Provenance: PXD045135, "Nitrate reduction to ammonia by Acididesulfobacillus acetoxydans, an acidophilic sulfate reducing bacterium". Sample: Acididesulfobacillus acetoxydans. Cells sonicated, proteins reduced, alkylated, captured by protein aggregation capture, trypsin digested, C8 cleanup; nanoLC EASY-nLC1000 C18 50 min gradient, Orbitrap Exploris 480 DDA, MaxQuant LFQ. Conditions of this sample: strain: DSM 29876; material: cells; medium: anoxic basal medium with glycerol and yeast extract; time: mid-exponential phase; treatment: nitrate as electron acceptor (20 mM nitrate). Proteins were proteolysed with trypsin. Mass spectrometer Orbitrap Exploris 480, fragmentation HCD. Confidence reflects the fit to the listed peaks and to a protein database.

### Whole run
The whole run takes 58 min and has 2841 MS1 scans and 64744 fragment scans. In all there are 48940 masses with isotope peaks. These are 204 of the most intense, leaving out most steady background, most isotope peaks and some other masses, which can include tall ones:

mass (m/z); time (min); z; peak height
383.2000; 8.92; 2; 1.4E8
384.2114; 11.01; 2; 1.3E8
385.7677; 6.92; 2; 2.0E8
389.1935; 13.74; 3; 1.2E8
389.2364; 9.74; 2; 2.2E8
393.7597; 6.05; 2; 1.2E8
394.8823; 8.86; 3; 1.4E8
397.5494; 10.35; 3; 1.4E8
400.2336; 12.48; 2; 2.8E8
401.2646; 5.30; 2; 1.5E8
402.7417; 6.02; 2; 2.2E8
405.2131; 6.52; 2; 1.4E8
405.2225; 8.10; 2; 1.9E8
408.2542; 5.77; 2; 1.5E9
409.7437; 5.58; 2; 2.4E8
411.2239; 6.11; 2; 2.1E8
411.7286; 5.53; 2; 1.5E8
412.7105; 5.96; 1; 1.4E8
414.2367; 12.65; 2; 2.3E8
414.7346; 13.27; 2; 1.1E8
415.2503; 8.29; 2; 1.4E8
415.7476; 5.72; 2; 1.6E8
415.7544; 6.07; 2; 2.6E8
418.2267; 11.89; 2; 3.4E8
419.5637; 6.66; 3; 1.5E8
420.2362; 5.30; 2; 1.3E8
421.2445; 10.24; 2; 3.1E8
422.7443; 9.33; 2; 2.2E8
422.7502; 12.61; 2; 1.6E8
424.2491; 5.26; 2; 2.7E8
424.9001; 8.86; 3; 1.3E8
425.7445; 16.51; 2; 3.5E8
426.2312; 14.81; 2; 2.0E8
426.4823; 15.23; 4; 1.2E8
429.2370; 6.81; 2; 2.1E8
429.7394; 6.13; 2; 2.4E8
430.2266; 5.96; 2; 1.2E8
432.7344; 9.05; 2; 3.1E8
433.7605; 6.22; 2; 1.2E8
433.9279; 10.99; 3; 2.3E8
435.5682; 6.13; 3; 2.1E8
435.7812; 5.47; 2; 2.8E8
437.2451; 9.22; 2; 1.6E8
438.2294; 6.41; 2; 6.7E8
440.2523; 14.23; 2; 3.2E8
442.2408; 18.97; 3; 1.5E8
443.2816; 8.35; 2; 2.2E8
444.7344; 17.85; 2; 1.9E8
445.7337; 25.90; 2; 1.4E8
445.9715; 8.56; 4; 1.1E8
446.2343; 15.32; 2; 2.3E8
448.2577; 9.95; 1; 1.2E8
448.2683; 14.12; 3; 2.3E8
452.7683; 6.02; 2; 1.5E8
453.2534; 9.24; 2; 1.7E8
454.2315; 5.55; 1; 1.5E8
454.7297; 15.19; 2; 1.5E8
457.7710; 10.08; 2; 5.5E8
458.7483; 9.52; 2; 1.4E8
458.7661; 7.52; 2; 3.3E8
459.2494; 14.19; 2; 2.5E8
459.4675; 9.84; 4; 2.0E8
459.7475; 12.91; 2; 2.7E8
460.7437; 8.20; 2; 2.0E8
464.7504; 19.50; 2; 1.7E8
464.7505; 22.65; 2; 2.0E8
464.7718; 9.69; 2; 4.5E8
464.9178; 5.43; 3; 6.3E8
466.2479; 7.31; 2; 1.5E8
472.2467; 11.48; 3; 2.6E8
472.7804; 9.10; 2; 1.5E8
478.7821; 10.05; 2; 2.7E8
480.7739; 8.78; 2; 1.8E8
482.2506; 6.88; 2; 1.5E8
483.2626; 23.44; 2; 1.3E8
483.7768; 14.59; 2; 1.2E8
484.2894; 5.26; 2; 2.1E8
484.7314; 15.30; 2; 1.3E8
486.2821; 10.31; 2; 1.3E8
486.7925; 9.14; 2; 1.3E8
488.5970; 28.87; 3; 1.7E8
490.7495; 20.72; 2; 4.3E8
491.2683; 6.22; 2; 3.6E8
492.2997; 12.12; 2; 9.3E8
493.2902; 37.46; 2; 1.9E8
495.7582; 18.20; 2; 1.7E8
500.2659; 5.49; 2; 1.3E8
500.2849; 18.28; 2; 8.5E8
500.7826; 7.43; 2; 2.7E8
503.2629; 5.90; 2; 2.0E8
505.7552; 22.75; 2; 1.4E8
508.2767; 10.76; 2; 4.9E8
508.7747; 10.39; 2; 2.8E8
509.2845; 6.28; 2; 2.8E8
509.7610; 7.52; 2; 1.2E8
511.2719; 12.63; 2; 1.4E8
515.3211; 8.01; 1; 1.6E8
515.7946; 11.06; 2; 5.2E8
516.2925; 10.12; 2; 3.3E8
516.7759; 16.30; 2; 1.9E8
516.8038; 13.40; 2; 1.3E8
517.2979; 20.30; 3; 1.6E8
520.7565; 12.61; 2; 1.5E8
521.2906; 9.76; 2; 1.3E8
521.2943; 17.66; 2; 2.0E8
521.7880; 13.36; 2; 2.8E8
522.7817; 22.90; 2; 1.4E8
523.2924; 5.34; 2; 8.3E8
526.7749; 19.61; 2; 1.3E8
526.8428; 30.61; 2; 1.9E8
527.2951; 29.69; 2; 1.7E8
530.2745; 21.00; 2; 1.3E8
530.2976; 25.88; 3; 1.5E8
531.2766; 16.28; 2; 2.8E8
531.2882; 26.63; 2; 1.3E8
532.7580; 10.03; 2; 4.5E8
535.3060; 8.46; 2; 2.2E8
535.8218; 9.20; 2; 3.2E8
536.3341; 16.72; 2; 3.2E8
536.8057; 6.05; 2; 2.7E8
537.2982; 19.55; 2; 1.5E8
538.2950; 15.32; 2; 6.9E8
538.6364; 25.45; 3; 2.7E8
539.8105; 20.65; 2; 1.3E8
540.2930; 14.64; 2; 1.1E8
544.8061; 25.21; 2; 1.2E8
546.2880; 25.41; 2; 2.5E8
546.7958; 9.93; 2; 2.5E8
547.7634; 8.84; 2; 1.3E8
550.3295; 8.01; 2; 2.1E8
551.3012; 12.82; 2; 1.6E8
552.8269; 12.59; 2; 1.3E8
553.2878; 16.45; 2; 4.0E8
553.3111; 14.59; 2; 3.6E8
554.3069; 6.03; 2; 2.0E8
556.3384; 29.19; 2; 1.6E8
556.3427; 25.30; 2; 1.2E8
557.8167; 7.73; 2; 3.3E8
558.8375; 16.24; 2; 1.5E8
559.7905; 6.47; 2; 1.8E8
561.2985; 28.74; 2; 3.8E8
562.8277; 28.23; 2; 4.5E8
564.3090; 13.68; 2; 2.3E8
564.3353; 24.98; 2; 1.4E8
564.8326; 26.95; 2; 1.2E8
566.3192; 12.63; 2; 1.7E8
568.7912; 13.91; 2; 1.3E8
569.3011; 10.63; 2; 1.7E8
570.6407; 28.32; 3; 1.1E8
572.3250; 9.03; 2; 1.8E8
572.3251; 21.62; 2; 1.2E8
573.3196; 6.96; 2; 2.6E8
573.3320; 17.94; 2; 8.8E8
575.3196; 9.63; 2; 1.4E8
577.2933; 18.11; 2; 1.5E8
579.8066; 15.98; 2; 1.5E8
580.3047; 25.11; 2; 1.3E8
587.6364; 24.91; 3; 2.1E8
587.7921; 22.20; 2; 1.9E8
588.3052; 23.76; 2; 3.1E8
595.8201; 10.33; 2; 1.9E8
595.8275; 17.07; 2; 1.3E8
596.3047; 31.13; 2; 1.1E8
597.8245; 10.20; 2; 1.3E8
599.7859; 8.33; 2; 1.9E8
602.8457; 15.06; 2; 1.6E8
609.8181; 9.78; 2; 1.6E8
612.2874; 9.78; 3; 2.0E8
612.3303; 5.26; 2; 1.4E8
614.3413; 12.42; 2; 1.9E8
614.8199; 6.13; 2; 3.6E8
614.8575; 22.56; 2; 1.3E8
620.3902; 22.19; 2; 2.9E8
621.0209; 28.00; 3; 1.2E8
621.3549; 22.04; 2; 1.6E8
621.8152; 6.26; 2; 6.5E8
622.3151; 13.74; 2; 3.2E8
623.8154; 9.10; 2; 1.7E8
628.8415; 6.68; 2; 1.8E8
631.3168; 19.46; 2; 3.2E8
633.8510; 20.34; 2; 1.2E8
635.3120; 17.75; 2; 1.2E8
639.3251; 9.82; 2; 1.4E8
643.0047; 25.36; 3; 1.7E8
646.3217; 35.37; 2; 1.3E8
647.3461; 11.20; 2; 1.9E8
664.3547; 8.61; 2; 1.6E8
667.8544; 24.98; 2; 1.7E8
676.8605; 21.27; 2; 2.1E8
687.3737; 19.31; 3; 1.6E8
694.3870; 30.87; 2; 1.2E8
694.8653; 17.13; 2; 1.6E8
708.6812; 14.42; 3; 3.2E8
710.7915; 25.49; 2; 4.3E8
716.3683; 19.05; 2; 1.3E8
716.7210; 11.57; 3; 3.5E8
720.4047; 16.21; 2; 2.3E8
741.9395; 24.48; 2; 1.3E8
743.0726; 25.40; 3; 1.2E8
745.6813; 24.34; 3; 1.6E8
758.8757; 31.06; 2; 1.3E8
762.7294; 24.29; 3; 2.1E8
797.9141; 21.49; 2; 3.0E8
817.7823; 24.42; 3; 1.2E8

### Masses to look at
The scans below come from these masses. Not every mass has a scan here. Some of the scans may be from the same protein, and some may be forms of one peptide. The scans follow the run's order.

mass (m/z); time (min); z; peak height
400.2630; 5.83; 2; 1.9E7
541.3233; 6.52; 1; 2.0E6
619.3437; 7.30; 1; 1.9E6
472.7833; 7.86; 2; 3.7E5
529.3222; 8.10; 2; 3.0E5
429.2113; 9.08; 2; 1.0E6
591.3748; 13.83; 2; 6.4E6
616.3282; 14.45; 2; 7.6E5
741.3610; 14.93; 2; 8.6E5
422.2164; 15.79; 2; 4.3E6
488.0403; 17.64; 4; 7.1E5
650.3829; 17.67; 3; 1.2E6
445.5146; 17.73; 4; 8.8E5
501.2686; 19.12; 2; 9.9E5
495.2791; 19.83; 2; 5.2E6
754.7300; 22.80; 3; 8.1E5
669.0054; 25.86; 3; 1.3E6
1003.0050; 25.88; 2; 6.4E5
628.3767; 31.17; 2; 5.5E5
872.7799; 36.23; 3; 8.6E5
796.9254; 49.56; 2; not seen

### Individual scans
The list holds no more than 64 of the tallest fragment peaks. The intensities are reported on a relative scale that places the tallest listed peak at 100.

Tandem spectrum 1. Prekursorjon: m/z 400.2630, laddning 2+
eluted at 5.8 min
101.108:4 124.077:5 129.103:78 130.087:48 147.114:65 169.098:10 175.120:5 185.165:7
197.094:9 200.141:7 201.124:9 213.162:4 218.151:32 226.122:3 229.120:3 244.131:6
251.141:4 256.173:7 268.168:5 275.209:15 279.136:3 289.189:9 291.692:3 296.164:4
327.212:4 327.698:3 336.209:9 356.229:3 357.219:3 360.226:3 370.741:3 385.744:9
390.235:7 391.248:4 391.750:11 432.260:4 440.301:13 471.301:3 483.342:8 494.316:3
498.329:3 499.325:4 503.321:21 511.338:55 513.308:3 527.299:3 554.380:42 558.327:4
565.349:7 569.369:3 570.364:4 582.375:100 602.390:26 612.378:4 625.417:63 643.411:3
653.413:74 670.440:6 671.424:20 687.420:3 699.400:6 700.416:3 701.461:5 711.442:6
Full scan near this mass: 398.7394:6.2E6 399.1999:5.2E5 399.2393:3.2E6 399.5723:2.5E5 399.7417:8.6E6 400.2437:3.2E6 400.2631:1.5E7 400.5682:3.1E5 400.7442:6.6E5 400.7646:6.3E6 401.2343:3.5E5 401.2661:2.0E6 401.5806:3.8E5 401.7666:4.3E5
Fragment matches: 147.114 -> y1, 218.151 -> y2, 289.189 -> y3, 360.226 -> y4, 643.411 -> y7, 327.212 -> b3, 440.301 -> b4, 511.338 -> b5, 256.173 -> b5^2+, 582.375 -> b6, 291.692 -> b6^2+, 653.413 -> b7, 129.103 -> y1-H2O, 130.087 -> y1-NH3, 200.141 -> y2-H2O, 201.124 -> y2-NH3, 494.316 -> b5-NH3, 565.349 -> b6-NH3, 483.342 -> a5, 554.380 -> a6, 625.417 -> a7, 391.750 -> parent-NH3^2+, 101.108 -> imm K
ID: RVALAAAK [confident, 99%]
From: Pyridoxal phosphate homeostasis protein (DEACI_0174, A0A8S0VYB7)

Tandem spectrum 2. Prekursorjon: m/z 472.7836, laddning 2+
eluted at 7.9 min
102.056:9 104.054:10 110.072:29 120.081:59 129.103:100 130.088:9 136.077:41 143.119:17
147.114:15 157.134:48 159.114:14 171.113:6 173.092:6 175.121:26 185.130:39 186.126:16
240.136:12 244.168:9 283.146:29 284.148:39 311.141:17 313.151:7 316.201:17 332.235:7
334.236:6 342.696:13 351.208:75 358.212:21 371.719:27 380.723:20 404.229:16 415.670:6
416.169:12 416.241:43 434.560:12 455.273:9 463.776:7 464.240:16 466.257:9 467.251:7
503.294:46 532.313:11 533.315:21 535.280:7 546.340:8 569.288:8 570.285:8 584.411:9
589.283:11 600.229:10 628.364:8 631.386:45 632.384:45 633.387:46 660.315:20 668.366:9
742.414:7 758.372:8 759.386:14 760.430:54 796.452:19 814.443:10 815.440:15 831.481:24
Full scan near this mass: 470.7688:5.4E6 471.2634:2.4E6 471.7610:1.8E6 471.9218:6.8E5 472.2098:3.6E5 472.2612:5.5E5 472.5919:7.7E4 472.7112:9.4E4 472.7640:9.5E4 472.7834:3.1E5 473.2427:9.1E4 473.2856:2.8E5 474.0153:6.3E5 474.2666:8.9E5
Fragment matches: 175.121 -> y1, 404.229 -> y3, 503.294 -> y4, 631.386 -> y5, 316.201 -> y5^2+, 760.430 -> y6, 380.723 -> y6^2+, 831.481 -> y7, 416.241 -> y7^2+, 185.130 -> b2, 371.719 -> y6-H2O^2+, 814.443 -> y7-NH3, 157.134 -> a2, 463.776 -> parent-H2O^2+, 102.056 -> imm E
ID: LAEKVQTR [confident, 99%]
From: Pyridoxal phosphate homeostasis protein (DEACI_0174, A0A8S0VYB7)

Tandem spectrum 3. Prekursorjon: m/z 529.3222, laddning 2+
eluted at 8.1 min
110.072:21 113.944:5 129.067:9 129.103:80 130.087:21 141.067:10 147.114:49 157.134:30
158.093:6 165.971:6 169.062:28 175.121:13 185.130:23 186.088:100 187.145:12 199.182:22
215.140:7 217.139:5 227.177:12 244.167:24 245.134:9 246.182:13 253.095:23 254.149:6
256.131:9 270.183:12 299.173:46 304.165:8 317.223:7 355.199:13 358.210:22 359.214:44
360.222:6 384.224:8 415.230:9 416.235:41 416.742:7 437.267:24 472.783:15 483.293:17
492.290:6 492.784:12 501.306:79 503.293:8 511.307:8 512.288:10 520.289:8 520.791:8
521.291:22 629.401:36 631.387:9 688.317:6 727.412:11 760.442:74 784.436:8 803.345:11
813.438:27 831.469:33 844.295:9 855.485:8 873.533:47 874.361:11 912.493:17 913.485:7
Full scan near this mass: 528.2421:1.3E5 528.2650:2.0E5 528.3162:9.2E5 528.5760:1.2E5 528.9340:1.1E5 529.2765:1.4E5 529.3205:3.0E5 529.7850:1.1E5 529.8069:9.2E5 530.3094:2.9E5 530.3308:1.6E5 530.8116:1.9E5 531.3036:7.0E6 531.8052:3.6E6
Against scan 2, this peptide measures about 113.08 Da heavier. Recurring here: that scan's y1, y4, y5, y6, y7 and y7^2+.
Fragment matches: 175.121 -> y1, 503.293 -> y4, 631.387 -> y5, 760.442 -> y6, 831.469 -> y7, 416.235 -> y7^2+, 472.783 -> y8^2+, 227.177 -> b2, 158.093 -> y1-NH3, 199.182 -> a2
ID: LLAEKVQTR [confident, 99%]
From: Pyridoxal phosphate homeostasis protein (DEACI_0174, A0A8S0VYB7)

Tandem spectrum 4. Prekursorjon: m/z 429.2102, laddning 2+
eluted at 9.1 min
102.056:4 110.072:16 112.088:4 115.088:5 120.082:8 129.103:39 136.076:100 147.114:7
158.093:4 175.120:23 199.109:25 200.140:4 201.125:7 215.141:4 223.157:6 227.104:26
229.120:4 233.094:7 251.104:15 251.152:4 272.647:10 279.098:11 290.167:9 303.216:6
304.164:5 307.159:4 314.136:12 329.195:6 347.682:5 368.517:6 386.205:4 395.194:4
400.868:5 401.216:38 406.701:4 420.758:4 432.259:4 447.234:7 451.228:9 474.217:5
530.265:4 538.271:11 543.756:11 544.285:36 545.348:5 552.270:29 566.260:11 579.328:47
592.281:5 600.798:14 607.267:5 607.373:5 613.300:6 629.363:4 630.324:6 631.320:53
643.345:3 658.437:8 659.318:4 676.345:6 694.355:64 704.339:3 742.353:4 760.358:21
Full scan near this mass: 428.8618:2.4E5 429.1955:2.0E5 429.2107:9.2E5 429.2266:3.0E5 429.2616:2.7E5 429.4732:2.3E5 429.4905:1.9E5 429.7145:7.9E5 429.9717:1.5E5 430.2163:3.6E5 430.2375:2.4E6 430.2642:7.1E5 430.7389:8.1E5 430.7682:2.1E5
Fragment matches: 175.120 -> y1, 447.234 -> y5, 544.285 -> y6, 272.647 -> y6^2+, 631.320 -> y7, 760.358 -> y8, 227.104 -> b2, 314.136 -> b3, 158.093 -> y1-NH3, 307.159 -> y7-H2O^2+, 742.353 -> y8-H2O, 199.109 -> a2, 102.056 -> imm E, 112.088 -> imm R-NH3
ID: PESPGASGR [confident, 99%]
From: tRNA (guanine-N(1)-)-methyltransferase (trmD, A0A8S0X0Q5)

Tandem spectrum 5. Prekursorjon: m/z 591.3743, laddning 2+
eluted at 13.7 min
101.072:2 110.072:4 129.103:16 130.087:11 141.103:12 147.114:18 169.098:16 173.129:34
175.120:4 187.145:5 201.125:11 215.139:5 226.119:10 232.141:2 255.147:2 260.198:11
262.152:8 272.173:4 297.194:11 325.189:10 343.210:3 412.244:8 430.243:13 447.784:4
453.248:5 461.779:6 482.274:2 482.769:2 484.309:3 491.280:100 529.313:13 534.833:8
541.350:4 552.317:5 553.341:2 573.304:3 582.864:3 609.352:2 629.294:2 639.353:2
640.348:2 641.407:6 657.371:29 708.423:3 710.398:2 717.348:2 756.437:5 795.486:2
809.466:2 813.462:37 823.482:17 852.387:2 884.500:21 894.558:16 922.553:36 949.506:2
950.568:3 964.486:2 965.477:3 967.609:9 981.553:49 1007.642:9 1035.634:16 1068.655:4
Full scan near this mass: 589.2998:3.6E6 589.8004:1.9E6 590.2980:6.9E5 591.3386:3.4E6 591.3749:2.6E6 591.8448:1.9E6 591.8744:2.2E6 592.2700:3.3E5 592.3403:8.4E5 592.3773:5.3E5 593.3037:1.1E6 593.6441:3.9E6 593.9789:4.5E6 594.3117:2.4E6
Fragment matches: 147.114 -> y1, 260.198 -> y2, 641.407 -> y6, 967.609 -> y9, 484.309 -> y9^2+, 1068.655 -> y10, 534.833 -> y10^2+, 215.139 -> b2, 541.350 -> b5, 823.482 -> b8, 412.244 -> b8^2+, 922.553 -> b9, 461.779 -> b9^2+, 1035.634 -> b10, 129.103 -> y1-H2O, 130.087 -> y1-NH3, 187.145 -> a2, 795.486 -> a8, 894.558 -> a9, 1007.642 -> a10, 582.864 -> parent-NH3^2+, 101.072 -> imm Q
ID: LTGLRPGQVIK [confident, 99%]
From: Dimethyl sulfoxide reductase DmsA (DEACI_1820, A0A8S0XWP5)
Likely interfering peptide: TVPAGVQVSAPR/2 at m/z 591.34, with 175.120 -> y1, 201.125 -> b2, 272.173 -> y2, 343.210 -> y3, 430.243 -> y4, 529.313 -> y5, 657.371 -> y6, 756.437 -> y7, 813.462 -> y8, 884.500 -> y9, 981.553 -> y10

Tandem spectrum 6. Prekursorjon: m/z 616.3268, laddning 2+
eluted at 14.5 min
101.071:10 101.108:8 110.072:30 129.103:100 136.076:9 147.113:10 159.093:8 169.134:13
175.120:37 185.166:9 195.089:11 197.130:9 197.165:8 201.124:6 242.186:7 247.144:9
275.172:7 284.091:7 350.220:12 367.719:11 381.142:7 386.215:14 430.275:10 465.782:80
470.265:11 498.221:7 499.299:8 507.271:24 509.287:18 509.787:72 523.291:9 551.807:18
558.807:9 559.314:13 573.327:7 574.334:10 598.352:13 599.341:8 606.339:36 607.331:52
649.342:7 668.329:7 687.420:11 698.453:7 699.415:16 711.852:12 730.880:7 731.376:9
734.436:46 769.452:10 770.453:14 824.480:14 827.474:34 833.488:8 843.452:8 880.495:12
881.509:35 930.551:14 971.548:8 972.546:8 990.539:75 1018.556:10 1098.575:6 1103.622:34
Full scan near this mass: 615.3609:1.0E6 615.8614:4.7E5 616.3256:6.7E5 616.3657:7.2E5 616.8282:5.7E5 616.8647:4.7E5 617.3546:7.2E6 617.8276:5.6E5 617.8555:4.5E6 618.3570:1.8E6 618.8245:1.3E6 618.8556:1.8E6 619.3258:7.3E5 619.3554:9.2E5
Fragment matches: 175.120 -> y1, 507.271 -> y4, 606.339 -> y5, 734.436 -> y6, 367.719 -> y6^2+, 930.551 -> y8, 465.782 -> y8^2+, 523.291 -> y9^2+, 551.807 -> y10^2+, 498.221 -> b5, 284.091 -> b3-H2O, 381.142 -> b4-H2O, 607.331 -> parent-H2O^2+, 101.108 -> imm K
ID: EGDPVKVFNAR [confident, 99%]
From: Dimethyl sulfoxide reductase DmsA (DEACI_1820, A0A8S0XWP5)
Likely interfering peptide: KLYGATVIPNR/2 at m/z 616.36, with 242.186 -> b2, 386.215 -> y3, 499.299 -> y4, 699.415 -> y6, 770.453 -> y7, 827.474 -> y8, 990.539 -> y9, 1103.622 -> y10

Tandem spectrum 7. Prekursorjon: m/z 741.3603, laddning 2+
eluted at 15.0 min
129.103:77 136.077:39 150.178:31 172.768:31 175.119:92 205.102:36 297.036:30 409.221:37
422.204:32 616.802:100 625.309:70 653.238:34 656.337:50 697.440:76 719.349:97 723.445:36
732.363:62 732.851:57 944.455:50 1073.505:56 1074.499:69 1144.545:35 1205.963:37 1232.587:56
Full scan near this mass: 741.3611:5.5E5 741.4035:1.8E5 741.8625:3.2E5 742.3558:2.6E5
Fragment matches: 175.119 -> y1, 409.221 -> y3, 625.309 -> y10^2+, 944.455 -> b8, 1073.505 -> b9, 1144.545 -> b10, 1232.587 -> y10-NH3, 616.802 -> y10-NH3^2+, 205.102 -> a2, 732.363 -> parent-H2O^2+, 732.851 -> parent-NH3^2+, 136.077 -> imm Y
ID: TMPRESIEEAYR [fairly confident, 90%]
From: Pyridoxal phosphate homeostasis protein (DEACI_0174, A0A8S0VYB7)

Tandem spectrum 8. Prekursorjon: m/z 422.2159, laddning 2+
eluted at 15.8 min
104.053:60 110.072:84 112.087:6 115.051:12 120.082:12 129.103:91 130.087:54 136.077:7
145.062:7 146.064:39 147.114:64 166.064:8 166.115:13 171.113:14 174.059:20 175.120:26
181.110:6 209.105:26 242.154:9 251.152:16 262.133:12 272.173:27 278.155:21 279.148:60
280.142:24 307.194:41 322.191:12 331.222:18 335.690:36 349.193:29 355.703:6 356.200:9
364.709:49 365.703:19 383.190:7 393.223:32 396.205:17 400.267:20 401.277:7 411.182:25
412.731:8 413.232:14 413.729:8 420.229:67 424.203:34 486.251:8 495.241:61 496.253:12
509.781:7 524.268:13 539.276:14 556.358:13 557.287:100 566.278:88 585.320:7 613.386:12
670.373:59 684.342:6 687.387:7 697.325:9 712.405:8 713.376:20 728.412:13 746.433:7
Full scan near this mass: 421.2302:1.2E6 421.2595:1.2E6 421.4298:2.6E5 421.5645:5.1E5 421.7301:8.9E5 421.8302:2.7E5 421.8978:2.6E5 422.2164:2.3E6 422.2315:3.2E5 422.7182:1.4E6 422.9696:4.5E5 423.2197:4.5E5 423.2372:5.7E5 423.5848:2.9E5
Fragment matches: 147.114 -> y1, 278.155 -> y2, 349.193 -> y3, 420.229 -> y4, 557.287 -> y5, 279.148 -> y5^2+, 670.373 -> y6, 335.690 -> y6^2+, 174.059 -> b1, 424.203 -> b3, 495.241 -> b4, 566.278 -> b5, 697.325 -> b6, 129.103 -> y1-H2O, 130.087 -> y1-NH3, 146.064 -> a1, 396.205 -> a3, 181.110 -> int. HA-CO, 209.105 -> int. HA, 251.152 -> int. IH, 280.142 -> int. HAA, 322.191 -> int. IHA, 411.182 -> int. HAAM, 104.053 -> imm M, 110.072 -> imm H
ID: (+42.01)-MIHAAMK [confident, 99%]
From: Sulphur transport domain protein (DEACI_1008, A0A8S0Y276)

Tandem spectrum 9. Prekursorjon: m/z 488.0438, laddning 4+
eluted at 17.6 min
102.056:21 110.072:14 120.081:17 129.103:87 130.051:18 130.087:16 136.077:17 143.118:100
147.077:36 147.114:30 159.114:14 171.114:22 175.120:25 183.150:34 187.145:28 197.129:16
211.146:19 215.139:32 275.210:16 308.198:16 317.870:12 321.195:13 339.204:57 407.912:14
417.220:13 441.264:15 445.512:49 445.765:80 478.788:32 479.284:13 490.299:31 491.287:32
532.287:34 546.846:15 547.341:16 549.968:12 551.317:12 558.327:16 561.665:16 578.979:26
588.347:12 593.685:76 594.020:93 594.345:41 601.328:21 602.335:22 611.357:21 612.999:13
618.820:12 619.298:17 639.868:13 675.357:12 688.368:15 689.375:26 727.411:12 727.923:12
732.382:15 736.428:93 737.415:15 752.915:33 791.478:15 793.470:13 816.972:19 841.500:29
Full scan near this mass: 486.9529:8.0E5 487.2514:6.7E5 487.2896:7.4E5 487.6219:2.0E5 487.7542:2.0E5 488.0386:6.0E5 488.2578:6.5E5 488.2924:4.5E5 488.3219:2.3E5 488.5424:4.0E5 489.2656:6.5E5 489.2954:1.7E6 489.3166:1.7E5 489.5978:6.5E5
Fragment matches: 147.114 -> y1, 275.210 -> y2, 558.327 -> y5, 736.428 -> y13^2+, 491.287 -> y13^3+, 841.500 -> y15^2+, 593.685 -> y16^3+, 445.512 -> y16^4+, 171.114 -> b2, 129.103 -> y1-H2O, 130.087 -> y1-NH3, 143.118 -> a2, 308.198 -> int. LPP, 102.056 -> imm E, 110.072 -> imm H, 445.765 -> y16^4+ iso1, 594.020 -> y16^3+ iso1
ID: GLPPLPAHRPLLEGPEKK [fairly confident, 90%]
From: Dimethyl sulfoxide reductase DmsA (DEACI_1820, A0A8S0XWP5)

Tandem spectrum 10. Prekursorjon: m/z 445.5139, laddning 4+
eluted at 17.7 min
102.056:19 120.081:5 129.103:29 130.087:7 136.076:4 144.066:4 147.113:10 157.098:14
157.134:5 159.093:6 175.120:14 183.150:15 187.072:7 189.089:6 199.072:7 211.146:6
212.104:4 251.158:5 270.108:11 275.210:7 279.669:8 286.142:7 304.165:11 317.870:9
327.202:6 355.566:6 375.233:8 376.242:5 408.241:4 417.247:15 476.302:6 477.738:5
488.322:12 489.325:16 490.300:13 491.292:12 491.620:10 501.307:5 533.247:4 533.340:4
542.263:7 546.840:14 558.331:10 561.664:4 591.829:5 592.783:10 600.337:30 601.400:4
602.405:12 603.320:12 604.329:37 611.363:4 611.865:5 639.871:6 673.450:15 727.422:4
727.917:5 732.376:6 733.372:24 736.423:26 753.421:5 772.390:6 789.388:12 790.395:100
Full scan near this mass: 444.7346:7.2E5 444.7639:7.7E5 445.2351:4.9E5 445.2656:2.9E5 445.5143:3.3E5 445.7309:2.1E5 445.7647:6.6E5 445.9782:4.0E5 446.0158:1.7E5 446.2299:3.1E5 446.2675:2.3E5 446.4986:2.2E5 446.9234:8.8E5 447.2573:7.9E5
Relative to scan 9, the neutral mass is about 170.12 Da lighter. The peaks in common include scan 9's y1, y2, y5, y13^2+ and y13^3+.
Fragment matches: 147.113 -> y1, 275.210 -> y2, 501.307 -> y4, 251.158 -> y4^2+, 558.331 -> y5, 279.669 -> y5^2+, 736.423 -> y13^2+, 491.292 -> y13^3+, 490.300 -> b9^2+, 327.202 -> b9^3+, 546.840 -> b10^2+, 611.363 -> b11^2+, 639.871 -> b12^2+, 129.103 -> y1-H2O, 130.087 -> y1-NH3, 727.422 -> y13-H2O^2+, 727.917 -> y13-NH3^2+, 102.056 -> imm E, 611.865 -> b11^2+ iso1
ID: PPLPAHRPLLEGPEKK [fairly confident, 85%]
From: Dimethyl sulfoxide reductase DmsA (DEACI_1820, A0A8S0XWP5)

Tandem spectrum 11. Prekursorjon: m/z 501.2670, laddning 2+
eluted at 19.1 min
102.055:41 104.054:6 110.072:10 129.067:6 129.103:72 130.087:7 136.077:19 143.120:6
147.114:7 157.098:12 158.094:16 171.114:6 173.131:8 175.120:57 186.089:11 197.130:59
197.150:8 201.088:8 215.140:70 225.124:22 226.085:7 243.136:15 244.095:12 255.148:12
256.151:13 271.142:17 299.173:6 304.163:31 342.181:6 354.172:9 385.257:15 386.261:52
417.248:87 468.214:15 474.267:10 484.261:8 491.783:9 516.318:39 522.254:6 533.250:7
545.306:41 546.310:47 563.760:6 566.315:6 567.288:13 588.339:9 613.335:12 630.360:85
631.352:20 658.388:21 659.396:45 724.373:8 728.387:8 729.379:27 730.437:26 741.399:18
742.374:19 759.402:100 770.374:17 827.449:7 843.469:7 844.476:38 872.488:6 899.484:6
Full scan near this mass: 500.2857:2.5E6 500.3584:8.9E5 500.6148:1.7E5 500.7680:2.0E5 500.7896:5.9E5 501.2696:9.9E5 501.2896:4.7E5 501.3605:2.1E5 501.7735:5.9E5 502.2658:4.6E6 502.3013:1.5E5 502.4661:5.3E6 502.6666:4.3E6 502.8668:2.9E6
Fragment matches: 175.120 -> y1, 304.163 -> y2, 417.248 -> y3, 516.318 -> y4, 630.360 -> y5, 759.402 -> y6, 872.488 -> y7, 243.136 -> b2, 158.094 -> y1-NH3, 613.335 -> y5-NH3, 741.399 -> y6-H2O, 742.374 -> y6-NH3, 225.124 -> b2-H2O, 468.214 -> b4-H2O, 102.055 -> a1, 215.140 -> a2, 226.085 -> int. EN-H2O, 244.095 -> int. EN
ID: ELENVLER [confident, 99%]
From: RNA polymerase sigma factor 54 interaction domain protein (DEACI_1113, A0A8S0X436)
Likely interfering peptide: GVNALAEAVR/2 at m/z 500.29, with 157.098 -> b2, 271.142 -> b3, 342.181 -> b4, 474.267 -> y4, 545.306 -> y5, 658.388 -> y6, 843.469 -> y8

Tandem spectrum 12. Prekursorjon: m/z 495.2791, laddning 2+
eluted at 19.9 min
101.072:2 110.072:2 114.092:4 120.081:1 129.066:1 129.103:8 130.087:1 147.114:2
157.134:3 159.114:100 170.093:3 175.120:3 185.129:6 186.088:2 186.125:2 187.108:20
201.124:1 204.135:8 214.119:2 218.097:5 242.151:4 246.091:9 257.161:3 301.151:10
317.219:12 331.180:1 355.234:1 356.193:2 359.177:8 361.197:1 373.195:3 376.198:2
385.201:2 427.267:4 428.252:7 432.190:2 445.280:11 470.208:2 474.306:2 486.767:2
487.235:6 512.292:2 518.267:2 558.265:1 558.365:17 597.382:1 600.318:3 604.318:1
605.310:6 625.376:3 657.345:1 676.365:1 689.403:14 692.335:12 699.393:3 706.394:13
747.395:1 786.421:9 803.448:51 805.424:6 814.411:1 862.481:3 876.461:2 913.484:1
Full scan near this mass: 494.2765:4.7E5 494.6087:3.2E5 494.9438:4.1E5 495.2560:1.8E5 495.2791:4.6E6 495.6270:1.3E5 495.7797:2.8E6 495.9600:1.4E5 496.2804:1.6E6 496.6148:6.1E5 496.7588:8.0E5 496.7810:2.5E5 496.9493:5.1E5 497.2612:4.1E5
Fragment matches: 147.114 -> y1, 204.135 -> y2, 317.219 -> y3, 445.280 -> y4, 558.365 -> y5, 689.403 -> y6, 803.448 -> y7, 187.108 -> b2, 301.151 -> b3, 432.190 -> b4, 786.421 -> b7, 129.103 -> y1-H2O, 130.087 -> y1-NH3, 186.125 -> y2-H2O, 427.267 -> y4-H2O, 428.252 -> y4-NH3, 159.114 -> a2, 486.767 -> parent-NH3^2+, 214.119 -> int. VN, 218.097 -> int. NM-CO, 242.151 -> int. IQ, 246.091 -> int. NM, 355.234 -> int. IQL, 359.177 -> int. NMI, 373.195 -> int. MIQ, 487.235 -> int. NMIQ, 101.072 -> imm Q
ID: SVNMIQLGK [confident, 99%]
From: Dimethyl sulfoxide reductase DmsA (DEACI_1820, A0A8S0XWP5)
Likely interfering peptide: GAGVTMSLVR/2 at m/z 495.78, with 129.066 -> b2, 175.120 -> y1, 186.088 -> b3, 474.306 -> y4, 706.394 -> y6, 862.481 -> y8

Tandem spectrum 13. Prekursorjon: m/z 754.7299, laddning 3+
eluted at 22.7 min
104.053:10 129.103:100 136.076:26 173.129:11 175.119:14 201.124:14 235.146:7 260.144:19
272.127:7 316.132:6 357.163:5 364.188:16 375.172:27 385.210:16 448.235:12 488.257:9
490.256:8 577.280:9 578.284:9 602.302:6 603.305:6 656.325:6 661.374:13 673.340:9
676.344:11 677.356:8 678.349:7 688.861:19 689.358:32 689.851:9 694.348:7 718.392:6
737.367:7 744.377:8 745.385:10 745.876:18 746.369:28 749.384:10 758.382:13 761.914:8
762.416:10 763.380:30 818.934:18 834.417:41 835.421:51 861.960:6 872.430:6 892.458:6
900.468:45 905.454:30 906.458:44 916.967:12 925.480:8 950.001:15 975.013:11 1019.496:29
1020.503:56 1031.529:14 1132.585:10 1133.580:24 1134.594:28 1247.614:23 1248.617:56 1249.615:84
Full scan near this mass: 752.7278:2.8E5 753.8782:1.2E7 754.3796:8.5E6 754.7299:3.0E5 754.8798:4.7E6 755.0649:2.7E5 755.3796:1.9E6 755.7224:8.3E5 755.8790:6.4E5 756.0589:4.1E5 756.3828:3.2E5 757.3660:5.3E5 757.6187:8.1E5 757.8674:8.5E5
Fragment matches: 175.119 -> y1, 661.374 -> y12^2+, 718.392 -> y13^2+, 761.914 -> y14^2+, 818.934 -> y15^2+, 900.468 -> y16^2+, 950.001 -> y17^2+, 1031.529 -> y18^2+, 201.124 -> b2, 364.188 -> b3, 385.210 -> y6-H2O^2+, 173.129 -> a2, 136.076 -> imm Y, 762.416 -> y14^2+ iso1
ID: SLYVYNSNPAAVVPDQNRVR [fairly confident, 90%]
From: Dimethyl sulfoxide reductase DmsA (DEACI_1820, A0A8S0XWP5)
Likely interfering peptide: MKDLNAASVEAAMR/2 at m/z 753.87, with 260.144 -> b2, 375.172 -> b3, 448.235 -> y4, 488.257 -> b4, 577.280 -> y5, 602.302 -> b5, 673.340 -> b6, 676.344 -> y6, 744.377 -> b7, 763.380 -> y7, 834.417 -> y8, 905.454 -> y9, 1019.496 -> y10, 1132.585 -> y11, 1247.614 -> y12

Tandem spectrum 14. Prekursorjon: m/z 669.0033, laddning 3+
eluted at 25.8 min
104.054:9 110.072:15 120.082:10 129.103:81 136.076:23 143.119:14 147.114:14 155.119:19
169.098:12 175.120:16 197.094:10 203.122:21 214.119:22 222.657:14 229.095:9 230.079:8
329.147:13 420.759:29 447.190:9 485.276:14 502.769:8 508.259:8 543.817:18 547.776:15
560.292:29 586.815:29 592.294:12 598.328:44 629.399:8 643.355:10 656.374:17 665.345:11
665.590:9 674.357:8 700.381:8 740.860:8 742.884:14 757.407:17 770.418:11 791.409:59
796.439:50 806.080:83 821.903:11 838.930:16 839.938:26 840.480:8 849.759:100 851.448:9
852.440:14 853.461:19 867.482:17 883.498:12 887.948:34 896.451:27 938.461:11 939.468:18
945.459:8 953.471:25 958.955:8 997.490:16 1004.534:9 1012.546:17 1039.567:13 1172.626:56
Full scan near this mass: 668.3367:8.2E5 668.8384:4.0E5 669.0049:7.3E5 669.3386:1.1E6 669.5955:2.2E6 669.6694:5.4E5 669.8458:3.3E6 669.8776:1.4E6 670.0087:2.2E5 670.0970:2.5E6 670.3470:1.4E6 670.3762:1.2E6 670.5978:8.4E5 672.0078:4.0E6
Fragment matches: 147.114 -> y1, 629.399 -> y6, 887.948 -> y15^2+, 592.294 -> y15^3+, 953.471 -> y16^2+, 129.103 -> y1-H2O, 203.122 -> a2, 104.054 -> imm M, 120.082 -> imm F
ID: VMPEQEWSQNFGPSKLK [fairly confident, 90%]
From: Sulphur transport domain protein (DEACI_1008, A0A8S0Y276)
Likely interfering peptide: GVGIELNPVVADR/2 at m/z 669.88, with 175.120 -> y1, 214.119 -> b3, 656.374 -> y6, 770.418 -> y7, 883.498 -> y8, 1012.546 -> y9

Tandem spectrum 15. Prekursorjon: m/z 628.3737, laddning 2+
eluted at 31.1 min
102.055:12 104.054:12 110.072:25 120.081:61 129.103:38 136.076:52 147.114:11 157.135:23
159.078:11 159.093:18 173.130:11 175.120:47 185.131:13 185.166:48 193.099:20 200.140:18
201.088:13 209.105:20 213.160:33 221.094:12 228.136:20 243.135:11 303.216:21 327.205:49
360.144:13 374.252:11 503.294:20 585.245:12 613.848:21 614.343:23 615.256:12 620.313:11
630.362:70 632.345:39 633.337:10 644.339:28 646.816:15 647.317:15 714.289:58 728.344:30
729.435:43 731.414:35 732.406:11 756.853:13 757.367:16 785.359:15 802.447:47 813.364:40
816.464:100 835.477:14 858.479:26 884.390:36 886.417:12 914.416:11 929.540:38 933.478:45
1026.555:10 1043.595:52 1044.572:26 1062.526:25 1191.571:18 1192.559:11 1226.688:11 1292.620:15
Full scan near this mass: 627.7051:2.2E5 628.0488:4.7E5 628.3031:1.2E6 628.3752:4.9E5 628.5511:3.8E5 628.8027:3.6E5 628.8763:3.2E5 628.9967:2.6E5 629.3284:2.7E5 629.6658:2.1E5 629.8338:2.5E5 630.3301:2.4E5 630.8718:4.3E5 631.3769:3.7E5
Fragment matches: 175.120 -> y1, 630.362 -> y6, 729.435 -> y7, 816.464 -> y8, 929.540 -> y9, 1043.595 -> y10, 213.160 -> b2, 327.205 -> b3, 1026.555 -> y10-NH3, 185.166 -> a2, 102.055 -> imm E
ID: VLNLSVGEVLGR [confident, 99%]
From: RNA polymerase sigma factor 54 interaction domain protein (DEACI_1113, A0A8S0X436)
Likely interfering peptide: AHNFDEVALGYTEEMAVEEAKR/4 at m/z 628.05, with 209.105 -> b2, 303.216 -> y2, 374.252 -> y3, 503.294 -> y4, 585.245 -> b5, 714.289 -> b6, 731.414 -> y6, 802.447 -> y7, 813.364 -> b7, 884.390 -> b8, 1062.526 -> y9, 1191.571 -> y10, 1292.620 -> y11

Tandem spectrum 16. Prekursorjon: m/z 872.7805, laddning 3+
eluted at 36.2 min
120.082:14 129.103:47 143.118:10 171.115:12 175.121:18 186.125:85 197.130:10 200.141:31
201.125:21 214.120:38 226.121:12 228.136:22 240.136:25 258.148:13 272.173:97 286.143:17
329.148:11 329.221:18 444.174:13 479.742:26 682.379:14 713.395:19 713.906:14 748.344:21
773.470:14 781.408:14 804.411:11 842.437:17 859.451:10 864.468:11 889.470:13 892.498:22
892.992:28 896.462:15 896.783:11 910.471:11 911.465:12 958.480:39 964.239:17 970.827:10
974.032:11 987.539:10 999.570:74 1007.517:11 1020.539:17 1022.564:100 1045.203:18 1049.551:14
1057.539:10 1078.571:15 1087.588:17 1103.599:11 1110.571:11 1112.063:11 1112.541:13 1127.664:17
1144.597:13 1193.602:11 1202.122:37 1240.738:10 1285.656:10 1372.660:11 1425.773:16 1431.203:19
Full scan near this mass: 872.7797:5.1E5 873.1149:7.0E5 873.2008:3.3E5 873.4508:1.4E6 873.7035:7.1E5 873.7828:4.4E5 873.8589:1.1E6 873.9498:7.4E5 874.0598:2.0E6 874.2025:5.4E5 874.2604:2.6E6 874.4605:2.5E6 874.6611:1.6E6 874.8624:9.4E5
Fragment matches: 175.121 -> y1, 773.470 -> y7, 999.570 -> y9, 1127.664 -> y10, 1240.738 -> y11, 892.498 -> y18^2+, 974.032 -> y19^2+, 1022.564 -> y20^2+, 1144.597 -> y22^2+, 1202.122 -> y23^2+, 214.120 -> b2, 329.148 -> b3, 444.174 -> b4, 1078.571 -> y21-NH3^2+, 1193.602 -> y23-NH3^2+, 186.125 -> a2, 120.082 -> imm F, 892.992 -> y18^2+ iso1
ID: NVDDEPYGGGAGMLLKPEPLFAAVR [fairly confident, 90%]
From: tRNA (guanine-N(1)-)-methyltransferase (trmD, A0A8S0X0Q5)

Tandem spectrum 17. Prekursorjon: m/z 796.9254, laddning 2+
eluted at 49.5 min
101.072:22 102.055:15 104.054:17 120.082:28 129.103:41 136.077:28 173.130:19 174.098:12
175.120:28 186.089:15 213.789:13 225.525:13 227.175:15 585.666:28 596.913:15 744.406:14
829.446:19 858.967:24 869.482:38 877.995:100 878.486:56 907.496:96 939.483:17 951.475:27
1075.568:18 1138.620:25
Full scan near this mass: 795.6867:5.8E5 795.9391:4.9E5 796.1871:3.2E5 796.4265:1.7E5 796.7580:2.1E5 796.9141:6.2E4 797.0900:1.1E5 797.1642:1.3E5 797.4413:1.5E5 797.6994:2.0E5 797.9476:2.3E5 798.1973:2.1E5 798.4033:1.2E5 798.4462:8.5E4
Fragment matches: -
ID: unidentified

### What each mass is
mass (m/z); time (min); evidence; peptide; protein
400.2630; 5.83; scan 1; RVALAAAK; Pyridoxal phosphate homeostasis protein (A0A8S0VYB7)
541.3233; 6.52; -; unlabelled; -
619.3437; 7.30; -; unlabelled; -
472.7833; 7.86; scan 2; LAEKVQTR; Pyridoxal phosphate homeostasis protein (A0A8S0VYB7)
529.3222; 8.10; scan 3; LLAEKVQTR; Pyridoxal phosphate homeostasis protein (A0A8S0VYB7)
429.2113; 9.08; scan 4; PESPGASGR; trmD
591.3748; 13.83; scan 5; LTGLRPGQVIK; Dimethyl sulfoxide reductase DmsA (A0A8S0XWP5)
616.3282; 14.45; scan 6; EGDPVKVFNAR; Dimethyl sulfoxide reductase DmsA (A0A8S0XWP5)
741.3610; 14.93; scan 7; TMPRESIEEAYR; Pyridoxal phosphate homeostasis protein (A0A8S0VYB7)
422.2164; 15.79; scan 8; (+42.01)-MIHAAMK; Sulphur transport domain protein (A0A8S0Y276)
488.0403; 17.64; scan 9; GLPPLPAHRPLLEGPEKK; Dimethyl sulfoxide reductase DmsA (A0A8S0XWP5)
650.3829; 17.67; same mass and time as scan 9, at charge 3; GLPPLPAHRPLLEGPEKK; Dimethyl sulfoxide reductase DmsA (A0A8S0XWP5)
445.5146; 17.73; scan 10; PPLPAHRPLLEGPEKK; Dimethyl sulfoxide reductase DmsA (A0A8S0XWP5)
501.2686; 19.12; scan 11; ELENVLER; RNA polymerase sigma factor 54 interaction domain protein (A0A8S0X436)
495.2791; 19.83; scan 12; SVNMIQLGK; Dimethyl sulfoxide reductase DmsA (A0A8S0XWP5)
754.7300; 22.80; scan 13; SLYVYNSNPAAVVPDQNRVR; Dimethyl sulfoxide reductase DmsA (A0A8S0XWP5)
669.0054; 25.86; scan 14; VMPEQEWSQNFGPSKLK; Sulphur transport domain protein (A0A8S0Y276)
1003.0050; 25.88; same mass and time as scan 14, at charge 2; VMPEQEWSQNFGPSKLK; Sulphur transport domain protein (A0A8S0Y276)
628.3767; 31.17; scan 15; VLNLSVGEVLGR; RNA polymerase sigma factor 54 interaction domain protein (A0A8S0X436)
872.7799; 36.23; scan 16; NVDDEPYGGGAGMLLKPEPLFAAVR; trmD
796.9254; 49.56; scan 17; unlabelled; -

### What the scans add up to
- Scans 1, 2, 3 and 7: 4 peptides of Pyridoxal phosphate homeostasis protein (DEACI_0174, A0A8S0VYB7). These scans cover residues 13-20, 36-47 and 180-188 of its 228 residues.
- Scans 4 and 16: 2 peptides of tRNA (guanine-N(1)-)-methyltransferase (trmD, A0A8S0X0Q5). These scans cover residues 47-71 and 74-82 of its 283 residues.
- Scans 5, 6, 9, 10, 12 and 13: 6 peptides of Dimethyl sulfoxide reductase DmsA (DEACI_1820, A0A8S0XWP5). These scans cover residues 267-277, 353-361, 372-391, 538-555 and 604-614 of its 676 residues.
- Scans 8 and 14: 2 peptides of Sulphur transport domain protein (DEACI_1008, A0A8S0Y276). These scans cover residues 1-7 and 98-114 of its 175 residues.
- Scans 11 and 15: 2 peptides of RNA polymerase sigma factor 54 interaction domain protein (DEACI_1113, A0A8S0X436). These scans cover residues 35-46 and 478-485 of its 607 residues.